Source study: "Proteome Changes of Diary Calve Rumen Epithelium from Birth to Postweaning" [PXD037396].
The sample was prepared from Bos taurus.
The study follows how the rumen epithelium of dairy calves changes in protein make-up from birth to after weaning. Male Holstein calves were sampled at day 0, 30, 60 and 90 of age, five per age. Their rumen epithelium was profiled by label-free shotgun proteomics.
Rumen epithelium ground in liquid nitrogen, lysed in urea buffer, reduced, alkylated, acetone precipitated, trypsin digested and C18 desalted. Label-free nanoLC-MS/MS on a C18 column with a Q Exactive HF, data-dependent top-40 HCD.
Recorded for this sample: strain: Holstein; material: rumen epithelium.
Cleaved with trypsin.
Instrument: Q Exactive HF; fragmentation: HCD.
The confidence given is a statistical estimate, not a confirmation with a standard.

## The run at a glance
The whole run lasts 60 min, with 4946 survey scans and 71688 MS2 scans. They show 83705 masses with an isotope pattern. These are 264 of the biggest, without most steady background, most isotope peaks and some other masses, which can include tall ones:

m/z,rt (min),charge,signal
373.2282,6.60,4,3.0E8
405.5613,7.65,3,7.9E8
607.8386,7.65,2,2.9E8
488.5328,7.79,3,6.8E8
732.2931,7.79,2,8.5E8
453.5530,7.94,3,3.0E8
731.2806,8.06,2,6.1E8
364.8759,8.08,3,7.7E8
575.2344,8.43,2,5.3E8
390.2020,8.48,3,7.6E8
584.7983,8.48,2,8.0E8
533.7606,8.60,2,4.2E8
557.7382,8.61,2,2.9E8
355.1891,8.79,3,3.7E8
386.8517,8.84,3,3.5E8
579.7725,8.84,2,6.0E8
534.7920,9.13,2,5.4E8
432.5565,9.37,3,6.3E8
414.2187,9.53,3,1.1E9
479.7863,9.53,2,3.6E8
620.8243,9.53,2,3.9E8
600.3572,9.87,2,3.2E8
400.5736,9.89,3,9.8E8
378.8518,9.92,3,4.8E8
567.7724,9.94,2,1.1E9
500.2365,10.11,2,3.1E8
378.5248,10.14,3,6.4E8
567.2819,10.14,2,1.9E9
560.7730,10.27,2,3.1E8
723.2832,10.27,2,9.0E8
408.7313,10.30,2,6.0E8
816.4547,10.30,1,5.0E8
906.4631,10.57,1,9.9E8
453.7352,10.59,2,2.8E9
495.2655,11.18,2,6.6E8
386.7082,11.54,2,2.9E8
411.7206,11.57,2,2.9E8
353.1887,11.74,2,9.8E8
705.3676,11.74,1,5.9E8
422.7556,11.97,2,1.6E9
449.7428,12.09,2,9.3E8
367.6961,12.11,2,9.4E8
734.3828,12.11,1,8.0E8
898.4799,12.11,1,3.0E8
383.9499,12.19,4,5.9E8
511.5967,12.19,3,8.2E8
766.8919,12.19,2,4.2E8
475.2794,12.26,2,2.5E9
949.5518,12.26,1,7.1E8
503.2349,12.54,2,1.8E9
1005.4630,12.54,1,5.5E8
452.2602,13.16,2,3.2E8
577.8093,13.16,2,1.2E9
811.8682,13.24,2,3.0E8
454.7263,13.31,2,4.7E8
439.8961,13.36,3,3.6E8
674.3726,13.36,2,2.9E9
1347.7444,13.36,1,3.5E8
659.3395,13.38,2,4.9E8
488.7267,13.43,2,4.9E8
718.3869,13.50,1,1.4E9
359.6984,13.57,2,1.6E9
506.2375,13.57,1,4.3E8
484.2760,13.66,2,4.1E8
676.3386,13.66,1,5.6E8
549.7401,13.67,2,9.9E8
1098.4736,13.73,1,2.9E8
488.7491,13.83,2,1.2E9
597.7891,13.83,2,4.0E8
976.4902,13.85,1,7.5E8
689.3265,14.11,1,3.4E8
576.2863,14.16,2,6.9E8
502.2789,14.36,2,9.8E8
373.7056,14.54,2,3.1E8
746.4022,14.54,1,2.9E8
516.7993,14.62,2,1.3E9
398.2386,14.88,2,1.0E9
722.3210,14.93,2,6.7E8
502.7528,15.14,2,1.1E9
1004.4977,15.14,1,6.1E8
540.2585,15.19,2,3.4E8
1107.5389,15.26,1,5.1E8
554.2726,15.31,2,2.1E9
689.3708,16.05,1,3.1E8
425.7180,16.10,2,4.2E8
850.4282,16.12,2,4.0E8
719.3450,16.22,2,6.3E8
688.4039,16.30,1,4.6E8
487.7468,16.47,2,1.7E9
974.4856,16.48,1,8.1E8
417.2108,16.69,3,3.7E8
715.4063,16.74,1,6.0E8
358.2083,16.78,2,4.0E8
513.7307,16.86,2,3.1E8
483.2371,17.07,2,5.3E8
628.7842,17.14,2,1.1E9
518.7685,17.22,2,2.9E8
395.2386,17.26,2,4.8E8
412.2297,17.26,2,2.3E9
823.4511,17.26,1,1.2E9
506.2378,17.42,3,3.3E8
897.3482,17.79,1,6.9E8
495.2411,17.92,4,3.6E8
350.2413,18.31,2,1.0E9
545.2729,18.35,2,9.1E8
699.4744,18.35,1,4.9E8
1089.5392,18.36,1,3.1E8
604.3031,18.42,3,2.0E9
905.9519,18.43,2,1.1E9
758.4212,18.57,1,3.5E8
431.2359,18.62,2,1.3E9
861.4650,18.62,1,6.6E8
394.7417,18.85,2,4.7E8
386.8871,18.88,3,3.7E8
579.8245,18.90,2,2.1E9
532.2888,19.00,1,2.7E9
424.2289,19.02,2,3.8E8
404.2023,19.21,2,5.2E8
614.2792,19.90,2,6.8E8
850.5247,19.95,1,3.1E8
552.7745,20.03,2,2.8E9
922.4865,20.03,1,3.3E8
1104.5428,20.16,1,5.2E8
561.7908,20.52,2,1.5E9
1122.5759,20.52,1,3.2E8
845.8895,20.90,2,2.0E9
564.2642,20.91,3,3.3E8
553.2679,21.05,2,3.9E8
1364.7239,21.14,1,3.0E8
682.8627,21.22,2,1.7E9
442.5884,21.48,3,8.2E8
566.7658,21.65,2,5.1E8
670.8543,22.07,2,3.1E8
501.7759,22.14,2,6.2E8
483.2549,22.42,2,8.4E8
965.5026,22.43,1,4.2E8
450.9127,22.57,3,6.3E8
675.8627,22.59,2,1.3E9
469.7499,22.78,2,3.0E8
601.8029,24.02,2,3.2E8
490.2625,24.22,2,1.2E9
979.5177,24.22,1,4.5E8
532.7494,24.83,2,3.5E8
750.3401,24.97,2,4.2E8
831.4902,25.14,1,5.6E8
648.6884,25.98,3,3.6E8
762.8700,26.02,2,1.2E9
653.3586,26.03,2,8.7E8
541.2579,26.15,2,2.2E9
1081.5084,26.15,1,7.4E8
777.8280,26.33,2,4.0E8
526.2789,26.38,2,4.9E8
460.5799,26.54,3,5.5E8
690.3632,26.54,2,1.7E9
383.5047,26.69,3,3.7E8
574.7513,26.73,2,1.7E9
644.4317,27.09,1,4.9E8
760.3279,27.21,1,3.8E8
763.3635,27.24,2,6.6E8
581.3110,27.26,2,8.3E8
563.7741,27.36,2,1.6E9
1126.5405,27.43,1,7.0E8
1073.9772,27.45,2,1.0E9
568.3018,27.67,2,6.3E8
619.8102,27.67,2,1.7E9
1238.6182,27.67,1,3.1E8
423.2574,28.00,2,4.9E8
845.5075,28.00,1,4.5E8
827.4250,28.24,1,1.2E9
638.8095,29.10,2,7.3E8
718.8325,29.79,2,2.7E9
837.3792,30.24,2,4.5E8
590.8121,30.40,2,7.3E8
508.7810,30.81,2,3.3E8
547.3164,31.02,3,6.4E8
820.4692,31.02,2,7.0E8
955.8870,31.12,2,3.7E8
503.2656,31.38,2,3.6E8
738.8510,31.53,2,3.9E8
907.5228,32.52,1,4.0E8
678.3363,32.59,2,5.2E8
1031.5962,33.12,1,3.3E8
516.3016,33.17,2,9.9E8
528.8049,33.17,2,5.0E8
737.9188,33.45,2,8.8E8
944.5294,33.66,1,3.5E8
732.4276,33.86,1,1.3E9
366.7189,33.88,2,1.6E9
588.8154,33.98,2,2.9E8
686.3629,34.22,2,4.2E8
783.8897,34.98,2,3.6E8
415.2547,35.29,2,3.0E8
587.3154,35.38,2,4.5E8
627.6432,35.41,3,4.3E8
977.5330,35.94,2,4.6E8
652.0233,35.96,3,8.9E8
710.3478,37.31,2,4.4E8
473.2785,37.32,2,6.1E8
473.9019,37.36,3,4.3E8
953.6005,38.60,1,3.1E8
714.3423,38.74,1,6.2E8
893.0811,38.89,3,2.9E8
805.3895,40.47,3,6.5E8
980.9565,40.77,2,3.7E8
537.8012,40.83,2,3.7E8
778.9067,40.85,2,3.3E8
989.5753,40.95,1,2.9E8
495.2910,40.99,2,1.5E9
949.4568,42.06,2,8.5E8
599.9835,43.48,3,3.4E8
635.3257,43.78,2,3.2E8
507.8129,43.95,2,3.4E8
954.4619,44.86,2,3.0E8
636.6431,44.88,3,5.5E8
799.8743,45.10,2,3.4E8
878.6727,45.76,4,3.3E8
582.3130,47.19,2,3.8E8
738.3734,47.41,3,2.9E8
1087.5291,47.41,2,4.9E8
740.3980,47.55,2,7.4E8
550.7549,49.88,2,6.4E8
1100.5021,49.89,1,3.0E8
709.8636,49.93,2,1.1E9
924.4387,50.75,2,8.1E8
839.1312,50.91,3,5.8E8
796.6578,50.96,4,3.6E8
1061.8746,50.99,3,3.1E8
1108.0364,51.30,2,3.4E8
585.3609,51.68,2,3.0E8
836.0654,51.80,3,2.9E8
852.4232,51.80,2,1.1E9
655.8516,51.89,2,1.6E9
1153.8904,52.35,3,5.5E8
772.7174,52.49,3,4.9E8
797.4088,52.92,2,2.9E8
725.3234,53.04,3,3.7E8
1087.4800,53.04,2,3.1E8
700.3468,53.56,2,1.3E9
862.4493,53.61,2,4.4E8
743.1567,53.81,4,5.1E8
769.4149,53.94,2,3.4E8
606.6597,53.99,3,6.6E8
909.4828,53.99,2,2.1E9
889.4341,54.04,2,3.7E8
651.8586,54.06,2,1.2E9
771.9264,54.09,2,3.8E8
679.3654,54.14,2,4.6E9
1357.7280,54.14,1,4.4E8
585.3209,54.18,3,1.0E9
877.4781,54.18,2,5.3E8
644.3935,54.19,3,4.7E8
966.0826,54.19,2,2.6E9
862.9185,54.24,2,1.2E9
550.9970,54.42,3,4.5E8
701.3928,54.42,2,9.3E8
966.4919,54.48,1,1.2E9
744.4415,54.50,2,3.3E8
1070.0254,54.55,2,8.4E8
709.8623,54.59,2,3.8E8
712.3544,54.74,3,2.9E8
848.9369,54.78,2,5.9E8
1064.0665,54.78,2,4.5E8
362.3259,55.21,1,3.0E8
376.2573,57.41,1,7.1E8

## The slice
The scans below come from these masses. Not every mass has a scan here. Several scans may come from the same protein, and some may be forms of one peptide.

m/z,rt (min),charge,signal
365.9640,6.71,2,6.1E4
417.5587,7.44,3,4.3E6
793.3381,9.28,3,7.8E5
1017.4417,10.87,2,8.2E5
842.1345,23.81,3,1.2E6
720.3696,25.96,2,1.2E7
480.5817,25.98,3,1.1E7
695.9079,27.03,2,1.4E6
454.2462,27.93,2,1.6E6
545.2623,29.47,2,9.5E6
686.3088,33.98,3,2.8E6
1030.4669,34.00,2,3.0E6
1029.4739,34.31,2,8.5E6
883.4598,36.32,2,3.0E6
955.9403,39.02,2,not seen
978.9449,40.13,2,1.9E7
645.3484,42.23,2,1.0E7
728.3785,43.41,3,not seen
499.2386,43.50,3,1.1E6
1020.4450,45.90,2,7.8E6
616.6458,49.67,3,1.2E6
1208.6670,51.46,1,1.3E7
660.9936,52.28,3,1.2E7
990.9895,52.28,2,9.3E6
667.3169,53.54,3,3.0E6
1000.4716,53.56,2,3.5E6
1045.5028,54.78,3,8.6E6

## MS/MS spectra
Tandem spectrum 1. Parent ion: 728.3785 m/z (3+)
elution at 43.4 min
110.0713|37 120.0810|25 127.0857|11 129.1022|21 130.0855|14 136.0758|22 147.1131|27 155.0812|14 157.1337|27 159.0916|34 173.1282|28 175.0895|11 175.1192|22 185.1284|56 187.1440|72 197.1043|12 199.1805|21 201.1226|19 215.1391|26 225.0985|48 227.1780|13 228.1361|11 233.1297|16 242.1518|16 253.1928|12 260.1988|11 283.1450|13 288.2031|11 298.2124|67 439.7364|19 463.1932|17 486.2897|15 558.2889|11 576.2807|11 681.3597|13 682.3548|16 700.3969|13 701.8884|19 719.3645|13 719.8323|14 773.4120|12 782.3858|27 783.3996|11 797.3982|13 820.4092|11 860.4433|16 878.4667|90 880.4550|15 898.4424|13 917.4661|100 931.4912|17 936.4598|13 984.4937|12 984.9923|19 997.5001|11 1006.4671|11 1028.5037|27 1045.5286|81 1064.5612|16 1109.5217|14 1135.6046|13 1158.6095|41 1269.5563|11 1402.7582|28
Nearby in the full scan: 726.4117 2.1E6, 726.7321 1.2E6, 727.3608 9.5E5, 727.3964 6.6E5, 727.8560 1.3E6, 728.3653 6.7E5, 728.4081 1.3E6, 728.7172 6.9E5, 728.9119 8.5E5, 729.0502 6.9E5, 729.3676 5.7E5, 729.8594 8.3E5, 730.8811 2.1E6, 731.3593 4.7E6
Identified fragments:
  147.1131 y_1
  260.1988 y_2
  486.2897 y_4
  1006.4671 y_8
  820.4092 y_13^2+
  984.4937 y_16^2+
  215.1391 b_2
  129.1022 y_1-H2O
  130.0855 y_1-NH3
  187.1440 a_2
  110.0713 immonium H
  120.0810 immonium F
  984.9923 y_16^2+ isotope
Sequences that fit:
- TLSLQFVHHIC(cam)VTC(cam)PEIK as its M+1 isotope [likely]
Source protein: Proteasome adapter and scaffold protein ECM29 (ECPAS, A0A3Q1MHX1), if the peptide is right

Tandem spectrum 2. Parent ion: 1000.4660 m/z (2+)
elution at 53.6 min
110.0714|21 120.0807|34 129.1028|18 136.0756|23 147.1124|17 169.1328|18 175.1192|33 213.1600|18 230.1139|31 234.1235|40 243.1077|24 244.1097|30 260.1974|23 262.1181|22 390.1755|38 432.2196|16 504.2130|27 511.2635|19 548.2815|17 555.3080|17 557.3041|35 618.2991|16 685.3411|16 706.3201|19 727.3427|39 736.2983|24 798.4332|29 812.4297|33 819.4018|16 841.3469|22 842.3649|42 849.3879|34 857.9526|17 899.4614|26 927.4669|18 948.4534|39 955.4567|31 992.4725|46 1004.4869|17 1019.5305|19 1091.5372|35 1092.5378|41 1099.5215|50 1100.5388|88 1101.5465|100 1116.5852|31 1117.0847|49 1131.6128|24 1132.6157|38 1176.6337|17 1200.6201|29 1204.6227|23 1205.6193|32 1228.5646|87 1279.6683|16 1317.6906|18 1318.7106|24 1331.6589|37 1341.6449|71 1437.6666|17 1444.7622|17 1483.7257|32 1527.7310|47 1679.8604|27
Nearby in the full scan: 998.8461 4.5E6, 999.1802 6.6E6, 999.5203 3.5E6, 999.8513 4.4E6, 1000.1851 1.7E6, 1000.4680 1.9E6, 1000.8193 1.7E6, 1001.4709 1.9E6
Identified fragments:
  175.1192 y_1
  548.2815 y_4
  685.3411 y_5
  798.4332 y_6
  927.4669 y_7
  1099.5215 y_9
  1228.5646 y_10
  1341.6449 y_11
  1527.7310 y_12
  244.1097 b_2
  819.4018 y_13-H2O^2+
  110.0714 immonium H
Sequences that fit:
- GWTQWIEGDELHLEMR [confident]
Source protein: Retinol-binding protein 1 (RBP1, P02694)

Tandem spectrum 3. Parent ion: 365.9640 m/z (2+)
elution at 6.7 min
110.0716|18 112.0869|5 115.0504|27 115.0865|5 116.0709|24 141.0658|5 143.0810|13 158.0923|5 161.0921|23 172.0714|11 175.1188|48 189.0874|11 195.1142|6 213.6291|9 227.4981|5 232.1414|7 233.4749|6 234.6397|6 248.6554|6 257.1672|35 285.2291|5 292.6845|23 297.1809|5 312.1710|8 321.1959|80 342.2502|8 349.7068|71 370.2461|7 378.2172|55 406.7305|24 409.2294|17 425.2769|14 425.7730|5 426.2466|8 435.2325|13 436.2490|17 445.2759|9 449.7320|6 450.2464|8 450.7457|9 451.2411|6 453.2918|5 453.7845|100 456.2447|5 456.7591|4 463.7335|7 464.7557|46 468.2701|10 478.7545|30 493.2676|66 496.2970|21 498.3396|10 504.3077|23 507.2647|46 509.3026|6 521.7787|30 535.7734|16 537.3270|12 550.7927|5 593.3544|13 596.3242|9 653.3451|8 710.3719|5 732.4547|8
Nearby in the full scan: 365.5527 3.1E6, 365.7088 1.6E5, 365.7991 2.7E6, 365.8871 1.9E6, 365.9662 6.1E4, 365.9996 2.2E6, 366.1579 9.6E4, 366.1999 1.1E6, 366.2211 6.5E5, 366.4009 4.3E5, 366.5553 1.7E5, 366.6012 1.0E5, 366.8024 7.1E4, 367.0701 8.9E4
Identified fragments: nothing assigned
Sequences that fit: unassigned

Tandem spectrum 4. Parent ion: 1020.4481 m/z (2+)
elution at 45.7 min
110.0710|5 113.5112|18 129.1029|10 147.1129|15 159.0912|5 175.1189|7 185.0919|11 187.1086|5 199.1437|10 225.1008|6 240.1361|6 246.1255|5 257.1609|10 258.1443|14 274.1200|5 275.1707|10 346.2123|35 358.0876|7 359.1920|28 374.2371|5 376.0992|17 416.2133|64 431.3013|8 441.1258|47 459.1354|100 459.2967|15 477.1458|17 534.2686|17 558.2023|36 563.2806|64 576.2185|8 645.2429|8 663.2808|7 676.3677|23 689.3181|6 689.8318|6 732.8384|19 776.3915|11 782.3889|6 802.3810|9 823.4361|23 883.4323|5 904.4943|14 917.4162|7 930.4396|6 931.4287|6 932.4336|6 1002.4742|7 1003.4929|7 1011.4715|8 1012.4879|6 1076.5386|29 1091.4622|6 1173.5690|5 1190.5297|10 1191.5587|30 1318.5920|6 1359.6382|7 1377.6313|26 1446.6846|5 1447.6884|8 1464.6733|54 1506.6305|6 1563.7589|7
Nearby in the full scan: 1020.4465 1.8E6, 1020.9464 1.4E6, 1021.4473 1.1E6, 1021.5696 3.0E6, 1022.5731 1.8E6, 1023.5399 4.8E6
Identified fragments:
  147.1129 y_1
  275.1707 y_2
  374.2371 y_3
  534.2686 y_4
  776.3915 y_6
  904.4943 y_7
  1076.5386 y_9
  1191.5587 y_10
  1377.6313 y_11
  689.3181 y_11^2+
  1464.6733 y_12
  732.8384 y_12^2+
  1563.7589 y_13
  782.3889 y_13^2+
  883.4323 y_15^2+
  376.0992 b_3
  477.1458 b_4
  576.2185 b_5
  1506.6305 b_13
  129.1029 y_1-H2O
  257.1609 y_2-H2O
  258.1443 y_2-NH3
  1002.4742 y_8-NH3
  1173.5690 y_10-H2O
  1359.6382 y_11-H2O
  1446.6846 y_12-H2O
  358.0876 b_3-H2O
  459.1354 b_4-H2O
  558.2023 b_5-H2O
  645.2429 b_6-H2O
  187.1086 internal VS
  246.1255 internal SW-CO
  274.1200 internal SW
  159.0912 immonium W
  1447.6884 y_12-H2O isotope
Sequences that fit:
- C(pyrocam)MTTVSWDGDKLEC(cam)VQK [likely]
Source protein: Retinol-binding protein 1 (RBP1, P02694), if the peptide is right

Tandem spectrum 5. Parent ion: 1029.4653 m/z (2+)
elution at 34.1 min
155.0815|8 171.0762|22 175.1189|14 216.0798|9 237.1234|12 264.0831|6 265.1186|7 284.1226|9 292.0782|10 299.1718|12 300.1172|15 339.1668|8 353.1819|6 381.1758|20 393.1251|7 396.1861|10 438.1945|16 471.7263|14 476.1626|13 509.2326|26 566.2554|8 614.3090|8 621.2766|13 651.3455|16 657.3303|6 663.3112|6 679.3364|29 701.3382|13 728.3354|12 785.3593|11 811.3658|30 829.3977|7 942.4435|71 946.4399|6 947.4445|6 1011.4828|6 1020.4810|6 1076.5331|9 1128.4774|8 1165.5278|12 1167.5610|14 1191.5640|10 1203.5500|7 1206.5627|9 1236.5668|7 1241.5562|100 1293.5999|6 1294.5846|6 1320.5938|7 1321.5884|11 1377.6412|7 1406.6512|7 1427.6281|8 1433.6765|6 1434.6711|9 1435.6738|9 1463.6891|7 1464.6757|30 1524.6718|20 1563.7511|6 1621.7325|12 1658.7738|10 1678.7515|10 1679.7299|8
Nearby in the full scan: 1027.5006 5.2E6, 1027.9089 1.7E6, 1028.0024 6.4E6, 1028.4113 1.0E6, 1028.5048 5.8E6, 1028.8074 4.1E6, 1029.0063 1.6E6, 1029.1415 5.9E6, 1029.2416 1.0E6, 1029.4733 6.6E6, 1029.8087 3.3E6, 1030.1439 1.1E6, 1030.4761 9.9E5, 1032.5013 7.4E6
Identified fragments:
  663.3112 y_5
  1076.5331 y_9
  1191.5640 y_10
  1377.6412 y_11
  1464.6757 y_12
  1563.7511 y_13
  292.0782 b_2
  393.1251 b_3
  476.1626 b_4-H2O
  264.0831 a_2
Sequences that fit:
- C(cam)MTTVSWDGDKLEC(cam)VQK as its M+1 isotope [probable]
Source protein: Retinol-binding protein 1 (RBP1, P02694)

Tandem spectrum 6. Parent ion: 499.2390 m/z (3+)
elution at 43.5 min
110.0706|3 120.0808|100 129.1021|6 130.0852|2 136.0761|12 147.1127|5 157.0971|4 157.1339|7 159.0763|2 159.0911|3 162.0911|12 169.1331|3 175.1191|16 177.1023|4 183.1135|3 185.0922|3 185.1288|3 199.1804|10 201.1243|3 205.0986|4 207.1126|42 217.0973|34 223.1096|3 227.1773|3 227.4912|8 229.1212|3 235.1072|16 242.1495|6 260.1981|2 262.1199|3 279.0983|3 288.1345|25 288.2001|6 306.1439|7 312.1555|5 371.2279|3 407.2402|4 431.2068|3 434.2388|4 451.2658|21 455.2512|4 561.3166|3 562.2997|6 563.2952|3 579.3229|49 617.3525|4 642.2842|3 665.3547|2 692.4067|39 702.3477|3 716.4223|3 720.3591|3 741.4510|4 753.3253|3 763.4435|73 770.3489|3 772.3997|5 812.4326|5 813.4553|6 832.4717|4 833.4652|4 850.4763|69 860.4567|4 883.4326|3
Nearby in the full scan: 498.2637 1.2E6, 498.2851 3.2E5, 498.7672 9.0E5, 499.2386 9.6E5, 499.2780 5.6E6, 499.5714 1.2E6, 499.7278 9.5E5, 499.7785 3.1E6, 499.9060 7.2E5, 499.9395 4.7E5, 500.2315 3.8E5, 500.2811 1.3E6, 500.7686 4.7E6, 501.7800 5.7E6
Identified fragments:
  147.1127 y_1
  642.2842 y_5
  770.3489 y_6
  883.4326 y_7
  431.2068 y_10^3+
  205.0986 b_2
  129.1021 y_1-H2O
  130.0852 y_1-NH3
  753.3253 y_6-NH3
  177.1023 a_2
  110.0706 immonium H
  120.0808 immonium F
Sequences that fit:
- FGFFNLQEDNHK [probable]
Source protein: Laminin subunit alpha-2 (LAMA2, F1MMT2)

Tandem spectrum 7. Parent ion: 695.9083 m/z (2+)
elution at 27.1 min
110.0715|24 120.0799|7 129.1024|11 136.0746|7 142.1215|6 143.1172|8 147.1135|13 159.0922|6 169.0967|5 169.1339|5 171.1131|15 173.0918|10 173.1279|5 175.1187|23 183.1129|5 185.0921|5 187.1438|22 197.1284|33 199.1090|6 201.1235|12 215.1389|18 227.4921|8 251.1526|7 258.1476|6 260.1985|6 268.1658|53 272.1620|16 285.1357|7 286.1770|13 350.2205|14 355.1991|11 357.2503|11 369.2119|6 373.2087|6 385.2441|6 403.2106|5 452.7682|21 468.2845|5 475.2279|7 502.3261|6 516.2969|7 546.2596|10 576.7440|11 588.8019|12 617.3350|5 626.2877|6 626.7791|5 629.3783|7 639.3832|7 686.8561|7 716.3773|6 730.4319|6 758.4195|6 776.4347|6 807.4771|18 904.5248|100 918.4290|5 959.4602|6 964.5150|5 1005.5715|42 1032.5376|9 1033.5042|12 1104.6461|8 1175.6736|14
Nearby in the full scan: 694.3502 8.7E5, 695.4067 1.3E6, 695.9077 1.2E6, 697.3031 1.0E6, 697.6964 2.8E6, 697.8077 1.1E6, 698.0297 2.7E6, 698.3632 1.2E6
Identified fragments:
  147.1135 y_1
  502.3261 y_4
  639.3832 y_5
  807.4771 y_7
  904.5248 y_8
  452.7682 y_8^2+
  1005.5715 y_9
  1104.6461 y_10
  1175.6736 y_11
  215.1389 b_2
  286.1770 b_3
  385.2441 b_4
  129.1024 y_1-H2O
  258.1476 y_2-H2O
  197.1284 b_2-H2O
  268.1658 b_3-H2O
  468.2845 b_5-H2O
  187.1438 a_2
  357.2503 a_4
  143.1172 internal AV-CO
  169.0967 internal PA
  171.1131 internal AV
  173.0918 internal TA
  173.1279 internal VT-CO
  183.1129 internal VT-H2O
  199.1090 internal TP
  201.1235 internal VT
  251.1526 internal HL
  272.1620 internal TAV
  369.2119 internal AVTP
  373.2087 internal TAVT
  403.2106 internal PPAH
  516.2969 internal PPAHL
  629.3783 internal PPAHLI
  110.0715 immonium H
Sequences that fit:
- ITAVTPPAHLIEK as its M+1 isotope [confident]
Source protein: Laminin subunit alpha-2 (LAMA2, F1MMT2)

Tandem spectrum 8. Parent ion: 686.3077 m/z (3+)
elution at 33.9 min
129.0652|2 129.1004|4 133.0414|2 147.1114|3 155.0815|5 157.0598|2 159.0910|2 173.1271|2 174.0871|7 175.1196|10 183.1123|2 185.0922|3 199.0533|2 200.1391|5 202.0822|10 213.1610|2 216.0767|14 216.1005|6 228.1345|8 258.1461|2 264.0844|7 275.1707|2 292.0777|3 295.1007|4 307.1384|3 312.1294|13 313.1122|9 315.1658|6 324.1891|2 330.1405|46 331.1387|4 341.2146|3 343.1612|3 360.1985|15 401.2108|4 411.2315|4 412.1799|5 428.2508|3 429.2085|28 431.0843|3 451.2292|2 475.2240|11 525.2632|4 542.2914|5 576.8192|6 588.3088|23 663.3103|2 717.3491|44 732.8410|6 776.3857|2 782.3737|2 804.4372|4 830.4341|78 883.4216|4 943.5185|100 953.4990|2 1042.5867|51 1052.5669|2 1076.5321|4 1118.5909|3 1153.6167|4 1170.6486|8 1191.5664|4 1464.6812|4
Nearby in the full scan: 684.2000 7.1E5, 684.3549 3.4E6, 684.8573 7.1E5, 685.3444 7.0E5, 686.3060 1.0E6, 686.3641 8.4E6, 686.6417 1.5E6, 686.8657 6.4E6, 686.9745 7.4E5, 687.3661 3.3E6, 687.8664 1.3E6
Identified fragments:
  147.1114 y_1
  275.1707 y_2
  663.3103 y_5
  1076.5321 y_9
  1191.5664 y_10
  1464.6812 y_12
  732.8410 y_12^2+
  782.3737 y_13^2+
  883.4216 y_15^2+
  292.0777 b_2
  129.1004 y_1-H2O
  258.1461 y_2-NH3
  133.0414 a_1
  264.0844 a_2
  159.0910 immonium W
Sequences that fit:
- C(cam)MTTVSWDGDKLEC(cam)VQK [probable]
Source protein: Retinol-binding protein 1 (RBP1, P02694)
Probably co-isolated: NSQVILEIDNAR/2 at m/z 686.36, with y_1 175.1196, b_2 202.0822, b_3 330.1405, y_3 360.1985, b_4 429.2085, y_4 475.2240, b_5 542.2914, y_5 588.3088, y_6 717.3491, y_7 830.4341, y_8 943.5185, y_9 1042.5867, y_10 1170.6486

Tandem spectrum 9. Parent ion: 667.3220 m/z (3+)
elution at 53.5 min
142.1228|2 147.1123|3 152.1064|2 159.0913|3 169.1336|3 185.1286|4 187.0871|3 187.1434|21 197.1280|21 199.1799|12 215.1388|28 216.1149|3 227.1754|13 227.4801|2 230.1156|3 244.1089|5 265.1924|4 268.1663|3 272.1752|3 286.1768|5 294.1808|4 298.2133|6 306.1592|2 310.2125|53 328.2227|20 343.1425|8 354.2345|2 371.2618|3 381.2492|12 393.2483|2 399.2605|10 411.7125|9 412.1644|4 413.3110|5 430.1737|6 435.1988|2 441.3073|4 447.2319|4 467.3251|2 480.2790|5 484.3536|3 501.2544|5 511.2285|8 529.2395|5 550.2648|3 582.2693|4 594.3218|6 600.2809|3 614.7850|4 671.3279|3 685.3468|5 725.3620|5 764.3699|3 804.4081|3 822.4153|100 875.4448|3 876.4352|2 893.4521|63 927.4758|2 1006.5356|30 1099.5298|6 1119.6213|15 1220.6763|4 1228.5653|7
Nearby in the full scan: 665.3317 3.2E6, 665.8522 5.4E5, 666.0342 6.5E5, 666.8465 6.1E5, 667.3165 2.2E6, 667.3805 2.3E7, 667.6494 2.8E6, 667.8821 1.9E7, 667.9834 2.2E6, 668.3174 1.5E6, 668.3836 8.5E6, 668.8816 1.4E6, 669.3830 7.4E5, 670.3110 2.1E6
Same neutral mass as scan 2, in a different charge state and at about the same time. Shared peaks include that scan's b_2, y_5, y_7, y_9 and y_10.
Identified fragments:
  306.1592 y_2
  435.1988 y_3
  685.3468 y_5
  927.4758 y_7
  1099.5298 y_9
  550.2648 y_9^2+
  1228.5653 y_10
  614.7850 y_10^2+
  671.3279 y_11^2+
  764.3699 y_12^2+
  244.1089 b_2
  216.1149 a_2
  159.0913 immonium W
Sequences that fit:
- GWTQWIEGDELHLEMR [probable]
Source protein: Retinol-binding protein 1 (RBP1, P02694)
Probably co-isolated: LTLLAPMNSVFK/2 at m/z 667.38, with y_1 147.1123, b_2 215.1388, y_2 294.1808, b_3 328.2227, y_3 393.2483, b_4 441.3073, y_4 480.2790, y_5 594.3218, y_6 725.3620, y_7 822.4153, y_8 893.4521, y_9 1006.5356, y_10 1119.6213, y_11 1220.6763

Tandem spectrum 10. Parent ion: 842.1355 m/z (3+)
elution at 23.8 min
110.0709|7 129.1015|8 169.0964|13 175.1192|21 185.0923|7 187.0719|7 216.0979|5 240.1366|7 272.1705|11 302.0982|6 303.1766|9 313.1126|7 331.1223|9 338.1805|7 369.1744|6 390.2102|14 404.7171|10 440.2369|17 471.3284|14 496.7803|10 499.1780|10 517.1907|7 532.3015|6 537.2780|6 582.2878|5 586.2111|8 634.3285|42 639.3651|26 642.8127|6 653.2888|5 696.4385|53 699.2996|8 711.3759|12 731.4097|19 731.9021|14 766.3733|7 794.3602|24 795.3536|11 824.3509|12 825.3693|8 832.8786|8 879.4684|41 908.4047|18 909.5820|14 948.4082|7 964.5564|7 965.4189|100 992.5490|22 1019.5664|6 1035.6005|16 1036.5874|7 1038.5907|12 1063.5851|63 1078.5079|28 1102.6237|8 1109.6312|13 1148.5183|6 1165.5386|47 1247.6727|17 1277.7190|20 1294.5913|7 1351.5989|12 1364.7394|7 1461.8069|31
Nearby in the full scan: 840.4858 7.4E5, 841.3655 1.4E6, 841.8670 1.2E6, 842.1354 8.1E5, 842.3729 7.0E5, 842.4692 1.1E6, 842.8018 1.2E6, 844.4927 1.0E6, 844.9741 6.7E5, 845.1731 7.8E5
Identified fragments:
  471.3284 y_4
  696.4385 y_7
  1038.5907 y_11
  1109.6312 y_12
  1277.7190 y_14
  639.3651 y_14^2+
  1364.7394 y_15
  1461.8069 y_16
  731.4097 y_16^2+
  711.3759 b_7
  404.7171 b_8^2+
  879.4684 b_9
  440.2369 b_9^2+
  992.5490 b_10
  496.7803 b_10^2+
  1063.5851 b_11
  532.3015 b_11^2+
  1247.6727 b_13
  129.1015 y_1-H2O
  338.1805 b_3-NH3
  964.5564 a_10
  369.1744 internal PAAE
Sequences that fit:
- TPRPTSAPAIAPSPAAEGGVPGAPVKK [probable]
Source protein: Protein 4.1 (EPB41, Q9N179)
Probably co-isolated: AGSDGESIGNC(cam)PFSQR/2 at m/z 841.37, with y_1 175.1192, b_3 216.0979, y_2 303.1766, b_4 331.1223, y_3 390.2102, b_6 517.1907, y_4 537.2780, y_5 634.3285, y_6 794.3602, y_7 908.4047, y_8 965.4189, y_9 1078.5079, y_10 1165.5386, y_11 1294.5913, y_12 1351.5989

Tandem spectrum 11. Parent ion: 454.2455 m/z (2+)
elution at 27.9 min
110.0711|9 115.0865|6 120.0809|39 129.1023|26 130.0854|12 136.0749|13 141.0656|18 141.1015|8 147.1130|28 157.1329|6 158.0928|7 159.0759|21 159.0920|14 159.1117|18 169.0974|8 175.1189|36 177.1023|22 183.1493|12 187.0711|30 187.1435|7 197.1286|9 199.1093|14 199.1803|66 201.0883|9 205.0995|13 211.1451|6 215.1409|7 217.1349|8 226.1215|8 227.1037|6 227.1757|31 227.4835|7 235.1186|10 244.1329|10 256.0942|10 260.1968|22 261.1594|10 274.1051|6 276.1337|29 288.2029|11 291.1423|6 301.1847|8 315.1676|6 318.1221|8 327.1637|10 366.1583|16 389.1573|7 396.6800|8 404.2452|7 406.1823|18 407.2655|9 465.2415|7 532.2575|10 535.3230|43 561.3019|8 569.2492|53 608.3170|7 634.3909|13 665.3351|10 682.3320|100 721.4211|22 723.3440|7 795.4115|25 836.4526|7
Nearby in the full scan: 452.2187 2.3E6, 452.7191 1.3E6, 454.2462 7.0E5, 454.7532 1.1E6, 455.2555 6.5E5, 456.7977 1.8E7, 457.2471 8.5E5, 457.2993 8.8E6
Identified fragments:
  147.1130 y_1
  260.1968 y_2
  407.2655 y_3
  535.3230 y_5
  634.3909 y_6
  721.4211 y_7
  836.4526 y_8
  187.0711 b_2
  274.1051 b_3
  129.1023 y_1-H2O
  130.0854 y_1-NH3
  256.0942 b_3-H2O
  159.0759 a_2
  276.1337 internal GAF
  315.1676 internal SVGA
  120.0809 immonium F
Sequences that fit:
- ADSVGAFIK [confident]
Source protein: Laminin subunit alpha-2 (LAMA2, F1MMT2)

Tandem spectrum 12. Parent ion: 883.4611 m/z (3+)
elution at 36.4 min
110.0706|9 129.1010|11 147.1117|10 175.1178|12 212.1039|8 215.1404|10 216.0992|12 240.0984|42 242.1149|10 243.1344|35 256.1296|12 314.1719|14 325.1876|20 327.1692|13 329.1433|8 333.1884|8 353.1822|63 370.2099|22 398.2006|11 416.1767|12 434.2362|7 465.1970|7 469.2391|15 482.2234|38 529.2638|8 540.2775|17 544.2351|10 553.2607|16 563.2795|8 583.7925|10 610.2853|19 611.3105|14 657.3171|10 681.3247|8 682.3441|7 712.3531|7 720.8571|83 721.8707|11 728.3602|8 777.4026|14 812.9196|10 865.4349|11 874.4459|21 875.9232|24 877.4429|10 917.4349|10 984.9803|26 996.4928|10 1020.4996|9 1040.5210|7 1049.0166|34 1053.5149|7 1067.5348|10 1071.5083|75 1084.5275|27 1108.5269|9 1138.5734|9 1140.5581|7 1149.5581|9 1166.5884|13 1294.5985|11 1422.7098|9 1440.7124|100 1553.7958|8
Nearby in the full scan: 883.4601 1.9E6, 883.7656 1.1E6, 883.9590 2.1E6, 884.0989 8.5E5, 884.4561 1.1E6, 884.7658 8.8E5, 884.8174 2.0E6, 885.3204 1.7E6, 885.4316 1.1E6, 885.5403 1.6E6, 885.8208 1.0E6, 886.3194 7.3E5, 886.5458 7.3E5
Identified fragments: nothing assigned
Sequences that fit: unassigned

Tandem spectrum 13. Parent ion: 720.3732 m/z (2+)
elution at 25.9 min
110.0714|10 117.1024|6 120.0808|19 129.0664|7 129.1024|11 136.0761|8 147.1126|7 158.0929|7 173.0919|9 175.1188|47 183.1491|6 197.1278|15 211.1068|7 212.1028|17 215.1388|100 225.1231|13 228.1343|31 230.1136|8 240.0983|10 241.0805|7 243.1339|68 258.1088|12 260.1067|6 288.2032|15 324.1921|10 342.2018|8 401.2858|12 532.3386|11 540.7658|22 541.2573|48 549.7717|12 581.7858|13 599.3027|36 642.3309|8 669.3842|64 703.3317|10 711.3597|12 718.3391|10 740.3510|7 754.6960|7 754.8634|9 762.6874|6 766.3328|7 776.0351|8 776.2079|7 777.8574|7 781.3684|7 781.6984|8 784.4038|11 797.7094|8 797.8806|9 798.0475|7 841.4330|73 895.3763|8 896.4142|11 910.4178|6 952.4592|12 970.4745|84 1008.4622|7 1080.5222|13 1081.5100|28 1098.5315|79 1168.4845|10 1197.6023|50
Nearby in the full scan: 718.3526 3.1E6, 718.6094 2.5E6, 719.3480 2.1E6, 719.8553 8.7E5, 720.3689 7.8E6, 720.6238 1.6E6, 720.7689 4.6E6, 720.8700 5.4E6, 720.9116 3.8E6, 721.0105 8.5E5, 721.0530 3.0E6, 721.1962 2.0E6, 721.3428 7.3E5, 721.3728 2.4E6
Identified fragments:
  175.1188 y_1
  288.2032 y_2
  401.2858 y_3
  669.3842 y_5
  784.4038 y_6
  841.4330 y_7
  970.4745 y_8
  1098.5315 y_9
  549.7717 y_9^2+
  1197.6023 y_10
  243.1339 b_2
  342.2018 b_3
  599.3027 b_5
  158.0929 y_1-NH3
  952.4592 y_8-H2O
  1080.5222 y_9-H2O
  1081.5100 y_9-NH3
  540.7658 y_9-H2O^2+
  541.2573 y_9-NH3^2+
  225.1231 b_2-H2O
  324.1921 b_3-H2O
  215.1388 a_2
  711.3597 prec-H2O^2+
  228.1343 internal VQ
  230.1136 internal QE-CO
  240.0983 internal QE-H2O
  258.1088 internal QE
  110.0714 immonium H
Sequences that fit:
- EIVQEGDHMIIR [confident]
Source protein: Retinol-binding protein 1 (RBP1, P02694)

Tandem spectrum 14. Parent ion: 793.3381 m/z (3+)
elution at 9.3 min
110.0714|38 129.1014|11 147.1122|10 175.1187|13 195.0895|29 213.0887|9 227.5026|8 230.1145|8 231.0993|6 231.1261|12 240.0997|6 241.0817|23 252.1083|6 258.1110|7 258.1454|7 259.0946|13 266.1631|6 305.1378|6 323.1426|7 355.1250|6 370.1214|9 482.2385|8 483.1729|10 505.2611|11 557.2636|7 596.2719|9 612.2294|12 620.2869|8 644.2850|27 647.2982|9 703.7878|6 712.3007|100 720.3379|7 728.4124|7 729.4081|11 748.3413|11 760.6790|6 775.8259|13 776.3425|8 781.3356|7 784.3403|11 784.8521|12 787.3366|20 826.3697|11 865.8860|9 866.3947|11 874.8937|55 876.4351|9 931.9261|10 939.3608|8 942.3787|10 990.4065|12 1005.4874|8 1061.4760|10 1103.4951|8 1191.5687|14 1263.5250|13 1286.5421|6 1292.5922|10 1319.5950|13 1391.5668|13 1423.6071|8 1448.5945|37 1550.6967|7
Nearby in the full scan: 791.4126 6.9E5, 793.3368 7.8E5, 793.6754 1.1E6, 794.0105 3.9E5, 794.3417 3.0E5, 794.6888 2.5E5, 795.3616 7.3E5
Identified fragments:
  147.1122 y_1
  505.2611 y_4
  620.2869 y_5
  748.3413 y_6
  876.4351 y_7
  1005.4874 y_8
  1191.5687 y_10
  596.2719 y_10^2+
  1292.5922 y_11
  1550.6967 y_13
  826.3697 y_14^2+
  874.8937 y_15^2+
  931.9261 y_16^2+
  258.1110 b_2
  129.1014 y_1-H2O
  258.1454 y_2-H2O
  865.8860 y_15-H2O^2+
  866.3947 y_15-NH3^2+
  240.0997 b_2-H2O
  241.0817 b_2-NH3
  370.1214 b_3-NH3
  612.2294 b_5-H2O
  939.3608 b_8-H2O
  230.1145 a_2
  787.3366 prec-H2O^3+
Sequences that fit:
- QEEENPTEETGEEKQDTQEK [confident]
Source protein: Alpha-endosulfine (ENSA, A0AAA9TD15)

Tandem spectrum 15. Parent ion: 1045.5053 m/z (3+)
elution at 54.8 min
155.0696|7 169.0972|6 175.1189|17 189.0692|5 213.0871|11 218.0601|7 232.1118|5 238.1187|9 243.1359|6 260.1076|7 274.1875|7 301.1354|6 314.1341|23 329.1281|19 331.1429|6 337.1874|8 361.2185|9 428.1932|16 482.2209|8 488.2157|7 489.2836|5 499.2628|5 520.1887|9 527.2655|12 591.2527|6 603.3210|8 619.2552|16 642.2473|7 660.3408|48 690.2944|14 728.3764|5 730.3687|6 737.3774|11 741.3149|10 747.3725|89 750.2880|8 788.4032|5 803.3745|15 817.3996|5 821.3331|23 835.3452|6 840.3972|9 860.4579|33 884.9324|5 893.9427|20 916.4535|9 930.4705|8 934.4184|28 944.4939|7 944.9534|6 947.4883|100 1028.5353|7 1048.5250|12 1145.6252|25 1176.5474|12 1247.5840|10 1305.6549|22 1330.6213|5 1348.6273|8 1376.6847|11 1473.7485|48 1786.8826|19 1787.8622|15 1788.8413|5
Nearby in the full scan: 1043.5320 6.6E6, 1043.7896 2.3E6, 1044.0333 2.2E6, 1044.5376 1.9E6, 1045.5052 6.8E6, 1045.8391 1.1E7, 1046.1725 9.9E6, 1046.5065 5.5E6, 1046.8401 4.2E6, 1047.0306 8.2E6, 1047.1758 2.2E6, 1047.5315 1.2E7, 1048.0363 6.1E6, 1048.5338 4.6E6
Identified fragments:
  175.1189 y_1
  274.1875 y_2
  361.2185 y_3
  603.3210 y_5
  660.3408 y_6
  747.3725 y_7
  860.4579 y_8
  947.4883 y_9
  1145.6252 y_11
  1305.6549 y_12
  1376.6847 y_13
  1473.7485 y_14
  737.3774 y_14^2+
  1786.8826 y_17
  893.9427 y_17^2+
  189.0692 b_2
  520.1887 b_5
  619.2552 b_6
  821.3331 b_8
  934.4184 b_9
  1176.5474 b_11
  1247.5840 b_12
  1348.6273 b_13
  930.4705 y_9-NH3
  728.3764 y_14-H2O^2+
  884.9324 y_17-H2O^2+
  1330.6213 b_13-H2O
  169.0972 internal PA
  213.0871 internal PD
  232.1118 internal C(cam)V-CO
  243.1359 internal LE
  260.1076 internal C(cam)V
  314.1341 internal TPD
  329.1281 internal PAC(cam)
  331.1429 internal AC(cam)V
  428.1932 internal PAC(cam)V
  482.2209 internal PDTPA
  527.2655 internal PAC(cam)VV
Sequences that fit:
- MGMEAVMALLEATPDTPAC(cam)VVSLSGNQSVR [confident]
Source protein: ATP-dependent 6-phosphofructokinase, liver type (PFKL, A1A4J1)

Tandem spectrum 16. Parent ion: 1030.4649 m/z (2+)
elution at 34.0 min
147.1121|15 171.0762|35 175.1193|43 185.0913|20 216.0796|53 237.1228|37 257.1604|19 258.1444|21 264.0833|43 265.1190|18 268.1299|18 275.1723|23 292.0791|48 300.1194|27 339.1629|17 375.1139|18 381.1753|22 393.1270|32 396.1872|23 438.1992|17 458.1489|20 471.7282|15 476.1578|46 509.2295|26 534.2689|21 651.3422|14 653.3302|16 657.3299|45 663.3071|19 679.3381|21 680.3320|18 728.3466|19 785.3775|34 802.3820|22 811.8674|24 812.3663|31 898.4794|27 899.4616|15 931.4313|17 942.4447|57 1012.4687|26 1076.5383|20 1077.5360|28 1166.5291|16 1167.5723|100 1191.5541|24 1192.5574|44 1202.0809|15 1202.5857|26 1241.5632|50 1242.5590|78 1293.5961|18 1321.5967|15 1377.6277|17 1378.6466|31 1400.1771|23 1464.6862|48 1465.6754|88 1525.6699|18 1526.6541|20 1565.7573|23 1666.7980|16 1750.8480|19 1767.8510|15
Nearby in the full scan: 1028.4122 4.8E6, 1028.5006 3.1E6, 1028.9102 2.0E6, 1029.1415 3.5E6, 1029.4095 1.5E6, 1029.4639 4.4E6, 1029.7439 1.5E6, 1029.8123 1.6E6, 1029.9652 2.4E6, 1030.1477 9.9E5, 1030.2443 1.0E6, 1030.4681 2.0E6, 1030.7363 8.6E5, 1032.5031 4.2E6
Identified fragments:
  147.1121 y_1
  275.1723 y_2
  534.2689 y_4
  663.3071 y_5
  1076.5383 y_9
  1191.5541 y_10
  1377.6277 y_11
  1464.6862 y_12
  292.0791 b_2
  393.1270 b_3
  257.1604 y_2-H2O
  258.1444 y_2-NH3
  680.3320 y_11-H2O^2+
  375.1139 b_3-H2O
  476.1578 b_4-H2O
  264.0833 a_2
  1077.5360 y_9 isotope
  1192.5574 y_10 isotope
Sequences that fit:
- C(cam)MTTVSWDGDKLEC(cam)VQK as its M+3 isotope [confident]
Source protein: Retinol-binding protein 1 (RBP1, P02694)

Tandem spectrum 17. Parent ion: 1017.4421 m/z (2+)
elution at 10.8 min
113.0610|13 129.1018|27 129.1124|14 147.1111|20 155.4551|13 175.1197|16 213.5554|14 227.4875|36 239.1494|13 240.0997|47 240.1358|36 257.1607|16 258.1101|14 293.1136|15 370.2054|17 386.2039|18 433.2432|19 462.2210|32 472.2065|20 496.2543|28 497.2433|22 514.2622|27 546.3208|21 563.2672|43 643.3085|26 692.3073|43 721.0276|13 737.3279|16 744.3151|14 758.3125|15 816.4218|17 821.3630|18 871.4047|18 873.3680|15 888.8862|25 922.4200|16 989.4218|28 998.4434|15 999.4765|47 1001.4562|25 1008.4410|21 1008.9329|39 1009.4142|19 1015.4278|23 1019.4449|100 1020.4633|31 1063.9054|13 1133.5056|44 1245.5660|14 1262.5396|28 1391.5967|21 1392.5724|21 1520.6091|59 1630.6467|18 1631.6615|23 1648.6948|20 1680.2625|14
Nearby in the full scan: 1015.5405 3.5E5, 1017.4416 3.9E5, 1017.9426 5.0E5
Identified fragments:
  147.1111 y_1
  462.2210 y_4
  563.2672 y_5
  692.3073 y_6
  821.3630 y_7
  1019.4449 y_9
  1133.5056 y_10
  1262.5396 y_11
  1391.5967 y_12
  1520.6091 y_13
  1648.6948 y_14
  888.8862 y_15^2+
  258.1101 b_2
  386.2039 b_3
  514.2622 b_4
  643.3085 b_5
  1015.4278 b_8
  129.1018 y_1-H2O
  1001.4562 y_9-H2O
  1630.6467 y_14-H2O
  1631.6615 y_14-NH3
  240.0997 b_2-H2O
  496.2543 b_4-H2O
  497.2433 b_4-NH3
  1008.4410 prec-H2O^2+
  1008.9329 prec-NH3^2+
  257.1607 internal QK
Sequences that fit:
- (ac)-SQKQEEENPTEETGEEK [confident]
Source protein: Alpha-endosulfine (ENSA, A0AAA9TD15)

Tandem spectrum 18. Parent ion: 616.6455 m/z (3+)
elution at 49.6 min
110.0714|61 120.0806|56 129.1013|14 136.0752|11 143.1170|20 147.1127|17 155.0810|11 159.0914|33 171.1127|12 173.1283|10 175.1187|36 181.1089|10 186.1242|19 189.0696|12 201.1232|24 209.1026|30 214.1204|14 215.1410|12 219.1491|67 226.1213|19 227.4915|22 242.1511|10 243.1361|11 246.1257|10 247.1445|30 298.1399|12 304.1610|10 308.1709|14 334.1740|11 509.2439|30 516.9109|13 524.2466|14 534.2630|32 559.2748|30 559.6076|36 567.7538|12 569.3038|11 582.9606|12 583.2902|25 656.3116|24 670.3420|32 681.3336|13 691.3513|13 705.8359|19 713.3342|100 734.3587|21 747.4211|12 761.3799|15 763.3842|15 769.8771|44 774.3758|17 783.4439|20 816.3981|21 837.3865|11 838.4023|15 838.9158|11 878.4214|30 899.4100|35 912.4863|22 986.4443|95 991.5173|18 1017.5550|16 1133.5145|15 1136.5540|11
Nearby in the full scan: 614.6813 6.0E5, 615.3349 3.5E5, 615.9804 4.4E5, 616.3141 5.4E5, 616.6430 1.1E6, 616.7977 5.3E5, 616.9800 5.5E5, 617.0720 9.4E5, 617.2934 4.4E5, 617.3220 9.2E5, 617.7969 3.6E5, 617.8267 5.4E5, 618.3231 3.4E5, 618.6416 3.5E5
Identified fragments:
  147.1127 y_1
  569.3038 y_5
  670.3420 y_6
  783.4439 y_7
  912.4863 y_8
  837.3865 b_7
  129.1013 y_1-H2O
  524.2466 b_9-H2O^2+
  201.1232 a_2
  110.0714 immonium H
  120.0806 immonium F
Sequences that fit:
- DLKDFMSVELTDGHIK [probable]
Source protein: Laminin subunit alpha-2 (LAMA2, F1MMT2)

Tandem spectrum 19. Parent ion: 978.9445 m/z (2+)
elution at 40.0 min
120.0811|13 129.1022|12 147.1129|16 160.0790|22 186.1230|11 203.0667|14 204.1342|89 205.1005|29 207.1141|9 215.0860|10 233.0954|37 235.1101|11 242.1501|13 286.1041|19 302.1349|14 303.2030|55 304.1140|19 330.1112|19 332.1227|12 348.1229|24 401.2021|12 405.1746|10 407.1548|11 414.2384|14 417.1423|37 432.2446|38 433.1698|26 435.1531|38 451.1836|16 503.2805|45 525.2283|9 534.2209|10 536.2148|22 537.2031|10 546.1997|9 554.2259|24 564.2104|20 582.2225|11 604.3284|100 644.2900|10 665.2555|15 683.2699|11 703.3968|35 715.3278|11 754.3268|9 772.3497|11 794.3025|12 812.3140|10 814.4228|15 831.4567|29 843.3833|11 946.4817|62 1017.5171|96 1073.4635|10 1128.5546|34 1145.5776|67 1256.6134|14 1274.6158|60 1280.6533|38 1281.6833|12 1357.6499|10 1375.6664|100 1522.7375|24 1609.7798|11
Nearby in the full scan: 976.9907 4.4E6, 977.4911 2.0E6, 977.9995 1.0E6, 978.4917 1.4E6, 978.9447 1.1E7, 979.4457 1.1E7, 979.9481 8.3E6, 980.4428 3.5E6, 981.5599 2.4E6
Identified fragments:
  147.1129 y_1
  204.1342 y_2
  303.2030 y_3
  432.2446 y_4
  503.2805 y_5
  604.3284 y_6
  703.3968 y_7
  831.4567 y_8
  946.4817 y_9
  1017.5171 y_10
  1145.5776 y_11
  1274.6158 y_12
  1375.6664 y_13
  1522.7375 y_14
  1609.7798 y_15
  233.0954 b_2
  348.1229 b_3
  435.1531 b_4
  582.2225 b_5
  683.2699 b_6
  812.3140 b_7
  129.1022 y_1-H2O
  186.1230 y_2-H2O
  414.2384 y_4-H2O
  814.4228 y_8-NH3
  1128.5546 y_11-NH3
  1256.6134 y_12-H2O
  1357.6499 y_13-H2O
  215.0860 b_2-H2O
  330.1112 b_3-H2O
  417.1423 b_4-H2O
  564.2104 b_5-H2O
  665.2555 b_6-H2O
  794.3025 b_7-H2O
  205.1005 a_2
  554.2259 a_5
  203.0667 internal DS
  286.1041 internal TDS-H2O
  302.1349 internal TAE
  304.1140 internal TDS
  401.2021 internal VTAE
  451.1836 internal TDSF
  120.0811 immonium F
Sequences that fit:
- MTDSFTEQADQVTAEVGK [confident]
Source protein: Dihydropteridine reductase (QDPR, Q3T0Z7)

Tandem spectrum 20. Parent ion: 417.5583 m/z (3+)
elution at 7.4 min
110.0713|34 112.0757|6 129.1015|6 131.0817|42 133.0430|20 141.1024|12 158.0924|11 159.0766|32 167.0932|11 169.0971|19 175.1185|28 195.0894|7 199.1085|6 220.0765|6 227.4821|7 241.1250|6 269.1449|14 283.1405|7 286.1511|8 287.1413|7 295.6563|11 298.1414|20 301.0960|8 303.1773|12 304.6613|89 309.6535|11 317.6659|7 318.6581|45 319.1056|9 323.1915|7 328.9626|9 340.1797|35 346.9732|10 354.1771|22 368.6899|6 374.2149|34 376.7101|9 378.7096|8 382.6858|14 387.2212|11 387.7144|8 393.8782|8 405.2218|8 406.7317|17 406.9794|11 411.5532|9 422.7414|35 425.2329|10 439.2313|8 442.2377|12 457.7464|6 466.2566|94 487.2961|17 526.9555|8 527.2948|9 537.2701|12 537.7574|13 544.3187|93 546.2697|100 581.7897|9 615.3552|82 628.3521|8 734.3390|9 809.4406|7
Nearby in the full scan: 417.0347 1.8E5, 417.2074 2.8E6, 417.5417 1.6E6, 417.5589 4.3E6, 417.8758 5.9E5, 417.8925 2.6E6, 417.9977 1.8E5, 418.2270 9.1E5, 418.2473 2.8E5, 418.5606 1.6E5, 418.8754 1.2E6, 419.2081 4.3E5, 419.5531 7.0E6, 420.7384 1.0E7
Identified fragments:
  175.1185 y_1
  374.2149 y_3
  537.2701 y_4
  269.1449 y_4^2+
  304.6613 y_5^2+
  340.1797 y_6^2+
  439.2313 b_8^2+
  158.0924 y_1-NH3
  411.5532 prec-H2O^3+
Sequences that fit:
- RKATDAAYQAR [likely]
Source protein: Bromodomain-containing protein 8 (BRD8, A0AAA9SZ35), if the peptide is right

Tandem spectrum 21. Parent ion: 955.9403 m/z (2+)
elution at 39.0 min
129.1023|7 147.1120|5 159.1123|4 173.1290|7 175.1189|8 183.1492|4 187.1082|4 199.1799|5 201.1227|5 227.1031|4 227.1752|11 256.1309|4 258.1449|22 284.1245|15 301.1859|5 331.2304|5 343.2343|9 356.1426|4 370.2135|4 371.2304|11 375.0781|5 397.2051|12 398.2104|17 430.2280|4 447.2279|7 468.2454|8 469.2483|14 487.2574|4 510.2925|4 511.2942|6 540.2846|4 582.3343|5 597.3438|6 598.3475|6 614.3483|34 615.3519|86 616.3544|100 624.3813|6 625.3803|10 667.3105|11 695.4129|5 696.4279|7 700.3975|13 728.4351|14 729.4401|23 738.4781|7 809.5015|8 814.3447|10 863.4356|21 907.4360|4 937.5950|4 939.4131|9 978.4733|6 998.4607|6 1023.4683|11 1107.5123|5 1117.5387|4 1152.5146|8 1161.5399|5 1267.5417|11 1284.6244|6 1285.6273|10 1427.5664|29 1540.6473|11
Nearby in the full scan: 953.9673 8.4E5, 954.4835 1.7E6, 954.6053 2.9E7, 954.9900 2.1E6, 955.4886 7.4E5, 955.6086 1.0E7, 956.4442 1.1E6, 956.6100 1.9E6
Identified fragments:
  175.1189 y_1
  447.2279 y_4
  667.3105 y_6
  863.4356 y_8
  1023.4683 y_9
  1152.5146 y_10
  1267.5417 y_11
  1427.5664 y_12
  1540.6473 y_13
  201.1227 b_2
  258.1449 b_3
  371.2304 b_4
  173.1290 a_2
  343.2343 a_4
Sequences that fit:
- SLGLIC(cam)DEC(cam)PVGYSGQR [confident]
Source protein: Laminin subunit alpha-2 (LAMA2, F1MMT2)

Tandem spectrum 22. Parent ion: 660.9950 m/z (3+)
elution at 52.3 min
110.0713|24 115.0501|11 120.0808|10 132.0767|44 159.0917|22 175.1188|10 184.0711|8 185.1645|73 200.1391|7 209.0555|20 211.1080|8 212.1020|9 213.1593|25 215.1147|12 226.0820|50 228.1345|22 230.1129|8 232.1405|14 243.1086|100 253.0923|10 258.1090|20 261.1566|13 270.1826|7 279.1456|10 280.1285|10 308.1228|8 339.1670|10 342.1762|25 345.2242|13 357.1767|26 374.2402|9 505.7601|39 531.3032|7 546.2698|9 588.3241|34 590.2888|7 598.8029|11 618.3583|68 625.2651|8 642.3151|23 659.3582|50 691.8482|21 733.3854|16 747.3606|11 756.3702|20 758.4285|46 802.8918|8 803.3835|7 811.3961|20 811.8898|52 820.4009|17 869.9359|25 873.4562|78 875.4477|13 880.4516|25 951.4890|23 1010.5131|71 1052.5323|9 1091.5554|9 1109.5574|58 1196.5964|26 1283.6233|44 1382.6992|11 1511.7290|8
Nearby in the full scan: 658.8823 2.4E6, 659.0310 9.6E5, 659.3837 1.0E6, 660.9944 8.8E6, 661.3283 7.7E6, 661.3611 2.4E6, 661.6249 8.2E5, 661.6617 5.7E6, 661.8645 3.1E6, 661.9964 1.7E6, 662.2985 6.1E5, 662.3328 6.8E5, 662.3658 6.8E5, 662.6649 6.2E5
Identified fragments:
  175.1188 y_1
  232.1405 y_2
  345.2242 y_3
  531.3032 y_4
  588.3241 y_5
  659.3582 y_6
  758.4285 y_7
  873.4562 y_8
  1010.5131 y_9
  505.7601 y_9^2+
  1196.5964 y_10
  598.8029 y_10^2+
  1283.6233 y_11
  642.3151 y_11^2+
  1382.6992 y_12
  691.8482 y_12^2+
  1511.7290 y_13
  756.3702 y_13^2+
  820.4009 y_14^2+
  869.9359 y_15^2+
  243.1086 b_2
  342.1762 b_3
  590.2888 y_10-NH3^2+
  747.3606 y_13-H2O^2+
  811.3961 y_14-H2O^2+
  811.8898 y_14-NH3^2+
  226.0820 b_2-NH3
  215.1147 a_2
  200.1391 internal QV-CO
  228.1345 internal QV
  230.1129 internal QE-CO
  253.0923 internal HD
  258.1090 internal QE
  339.1670 internal VQE-H2O
  357.1767 internal VQE
  110.0713 immonium H
  159.0917 immonium W
Sequences that fit:
- NQVQEVSWHDVAGWLGR [confident]
Source protein: ATP-dependent 6-phosphofructokinase, liver type (PFKL, A1A4J1)
Probably co-isolated: VLGTAFDPFLGGK/2 at m/z 661.36, with b_2 213.1593, y_3 261.1566, b_3 270.1826, y_4 374.2402, y_6 618.3583, y_7 733.3854, y_8 880.4516, y_9 951.4890, y_10 1052.5323, y_11 1109.5574

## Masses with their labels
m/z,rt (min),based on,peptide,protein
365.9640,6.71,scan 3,unknown,-
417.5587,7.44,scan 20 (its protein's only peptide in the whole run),RKATDAAYQAR (uncertain),"BRD8, if the peptide is right (rests on one peptide)"
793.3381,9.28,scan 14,QEEENPTEETGEEKQDTQEK,ENSA
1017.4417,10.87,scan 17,(ac)-SQKQEEENPTEETGEEK,ENSA
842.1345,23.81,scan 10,TPRPTSAPAIAPSPAAEGGVPGAPVKK,EPB41
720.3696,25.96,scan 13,EIVQEGDHMIIR,RBP1
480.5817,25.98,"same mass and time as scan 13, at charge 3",EIVQEGDHMIIR,RBP1
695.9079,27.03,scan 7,ITAVTPPAHLIEK as its M+1 isotope,LAMA2
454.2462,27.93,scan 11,ADSVGAFIK,LAMA2
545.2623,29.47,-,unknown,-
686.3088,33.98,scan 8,C(cam)MTTVSWDGDKLEC(cam)VQK,RBP1
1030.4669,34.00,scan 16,C(cam)MTTVSWDGDKLEC(cam)VQK as its M+3 isotope,RBP1
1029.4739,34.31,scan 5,C(cam)MTTVSWDGDKLEC(cam)VQK as its M+1 isotope,RBP1
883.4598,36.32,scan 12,unknown,-
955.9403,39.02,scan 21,SLGLIC(cam)DEC(cam)PVGYSGQR,LAMA2
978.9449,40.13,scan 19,MTDSFTEQADQVTAEVGK,QDPR
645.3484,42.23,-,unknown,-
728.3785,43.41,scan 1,TLSLQFVHHIC(cam)VTC(cam)PEIK as its M+1 isotope (uncertain),"ECPAS, if the peptide is right"
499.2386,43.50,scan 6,FGFFNLQEDNHK,LAMA2
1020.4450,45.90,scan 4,C(pyrocam)MTTVSWDGDKLEC(cam)VQK (uncertain),"RBP1, if the peptide is right"
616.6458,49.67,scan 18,DLKDFMSVELTDGHIK,LAMA2
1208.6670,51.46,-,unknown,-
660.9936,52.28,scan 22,NQVQEVSWHDVAGWLGR,PFKL
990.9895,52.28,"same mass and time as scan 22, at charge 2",NQVQEVSWHDVAGWLGR,PFKL
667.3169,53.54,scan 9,GWTQWIEGDELHLEMR,RBP1
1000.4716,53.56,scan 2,GWTQWIEGDELHLEMR,RBP1
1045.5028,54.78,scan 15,MGMEAVMALLEATPDTPAC(cam)VVSLSGNQSVR,PFKL

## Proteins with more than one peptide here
- Scans 2, 5, 8, 9, 13 and 16: 3 peptides of Retinol-binding protein 1 (RBP1, P02694). These scans cover residues 42-53, 83-99 and 106-121 of its 135 residues. Scan 4 may belong here too.
- Scans 6, 7, 11, 18 and 21: 5 peptides of Laminin subunit alpha-2 (LAMA2, F1MMT2). These scans cover residues 508-519, 833-849, 1373-1385, 1681-1689 and 2388-2403 of its 3122 residues.
- Scans 14 and 17: 2 peptides of Alpha-endosulfine (ENSA, A0AAA9TD15). These scans cover residues 2-24 of its 139 residues.
- Scans 15 and 22: 2 peptides of ATP-dependent 6-phosphofructokinase, liver type (PFKL, A1A4J1). These scans cover residues 316-345 and 445-461 of its 780 residues.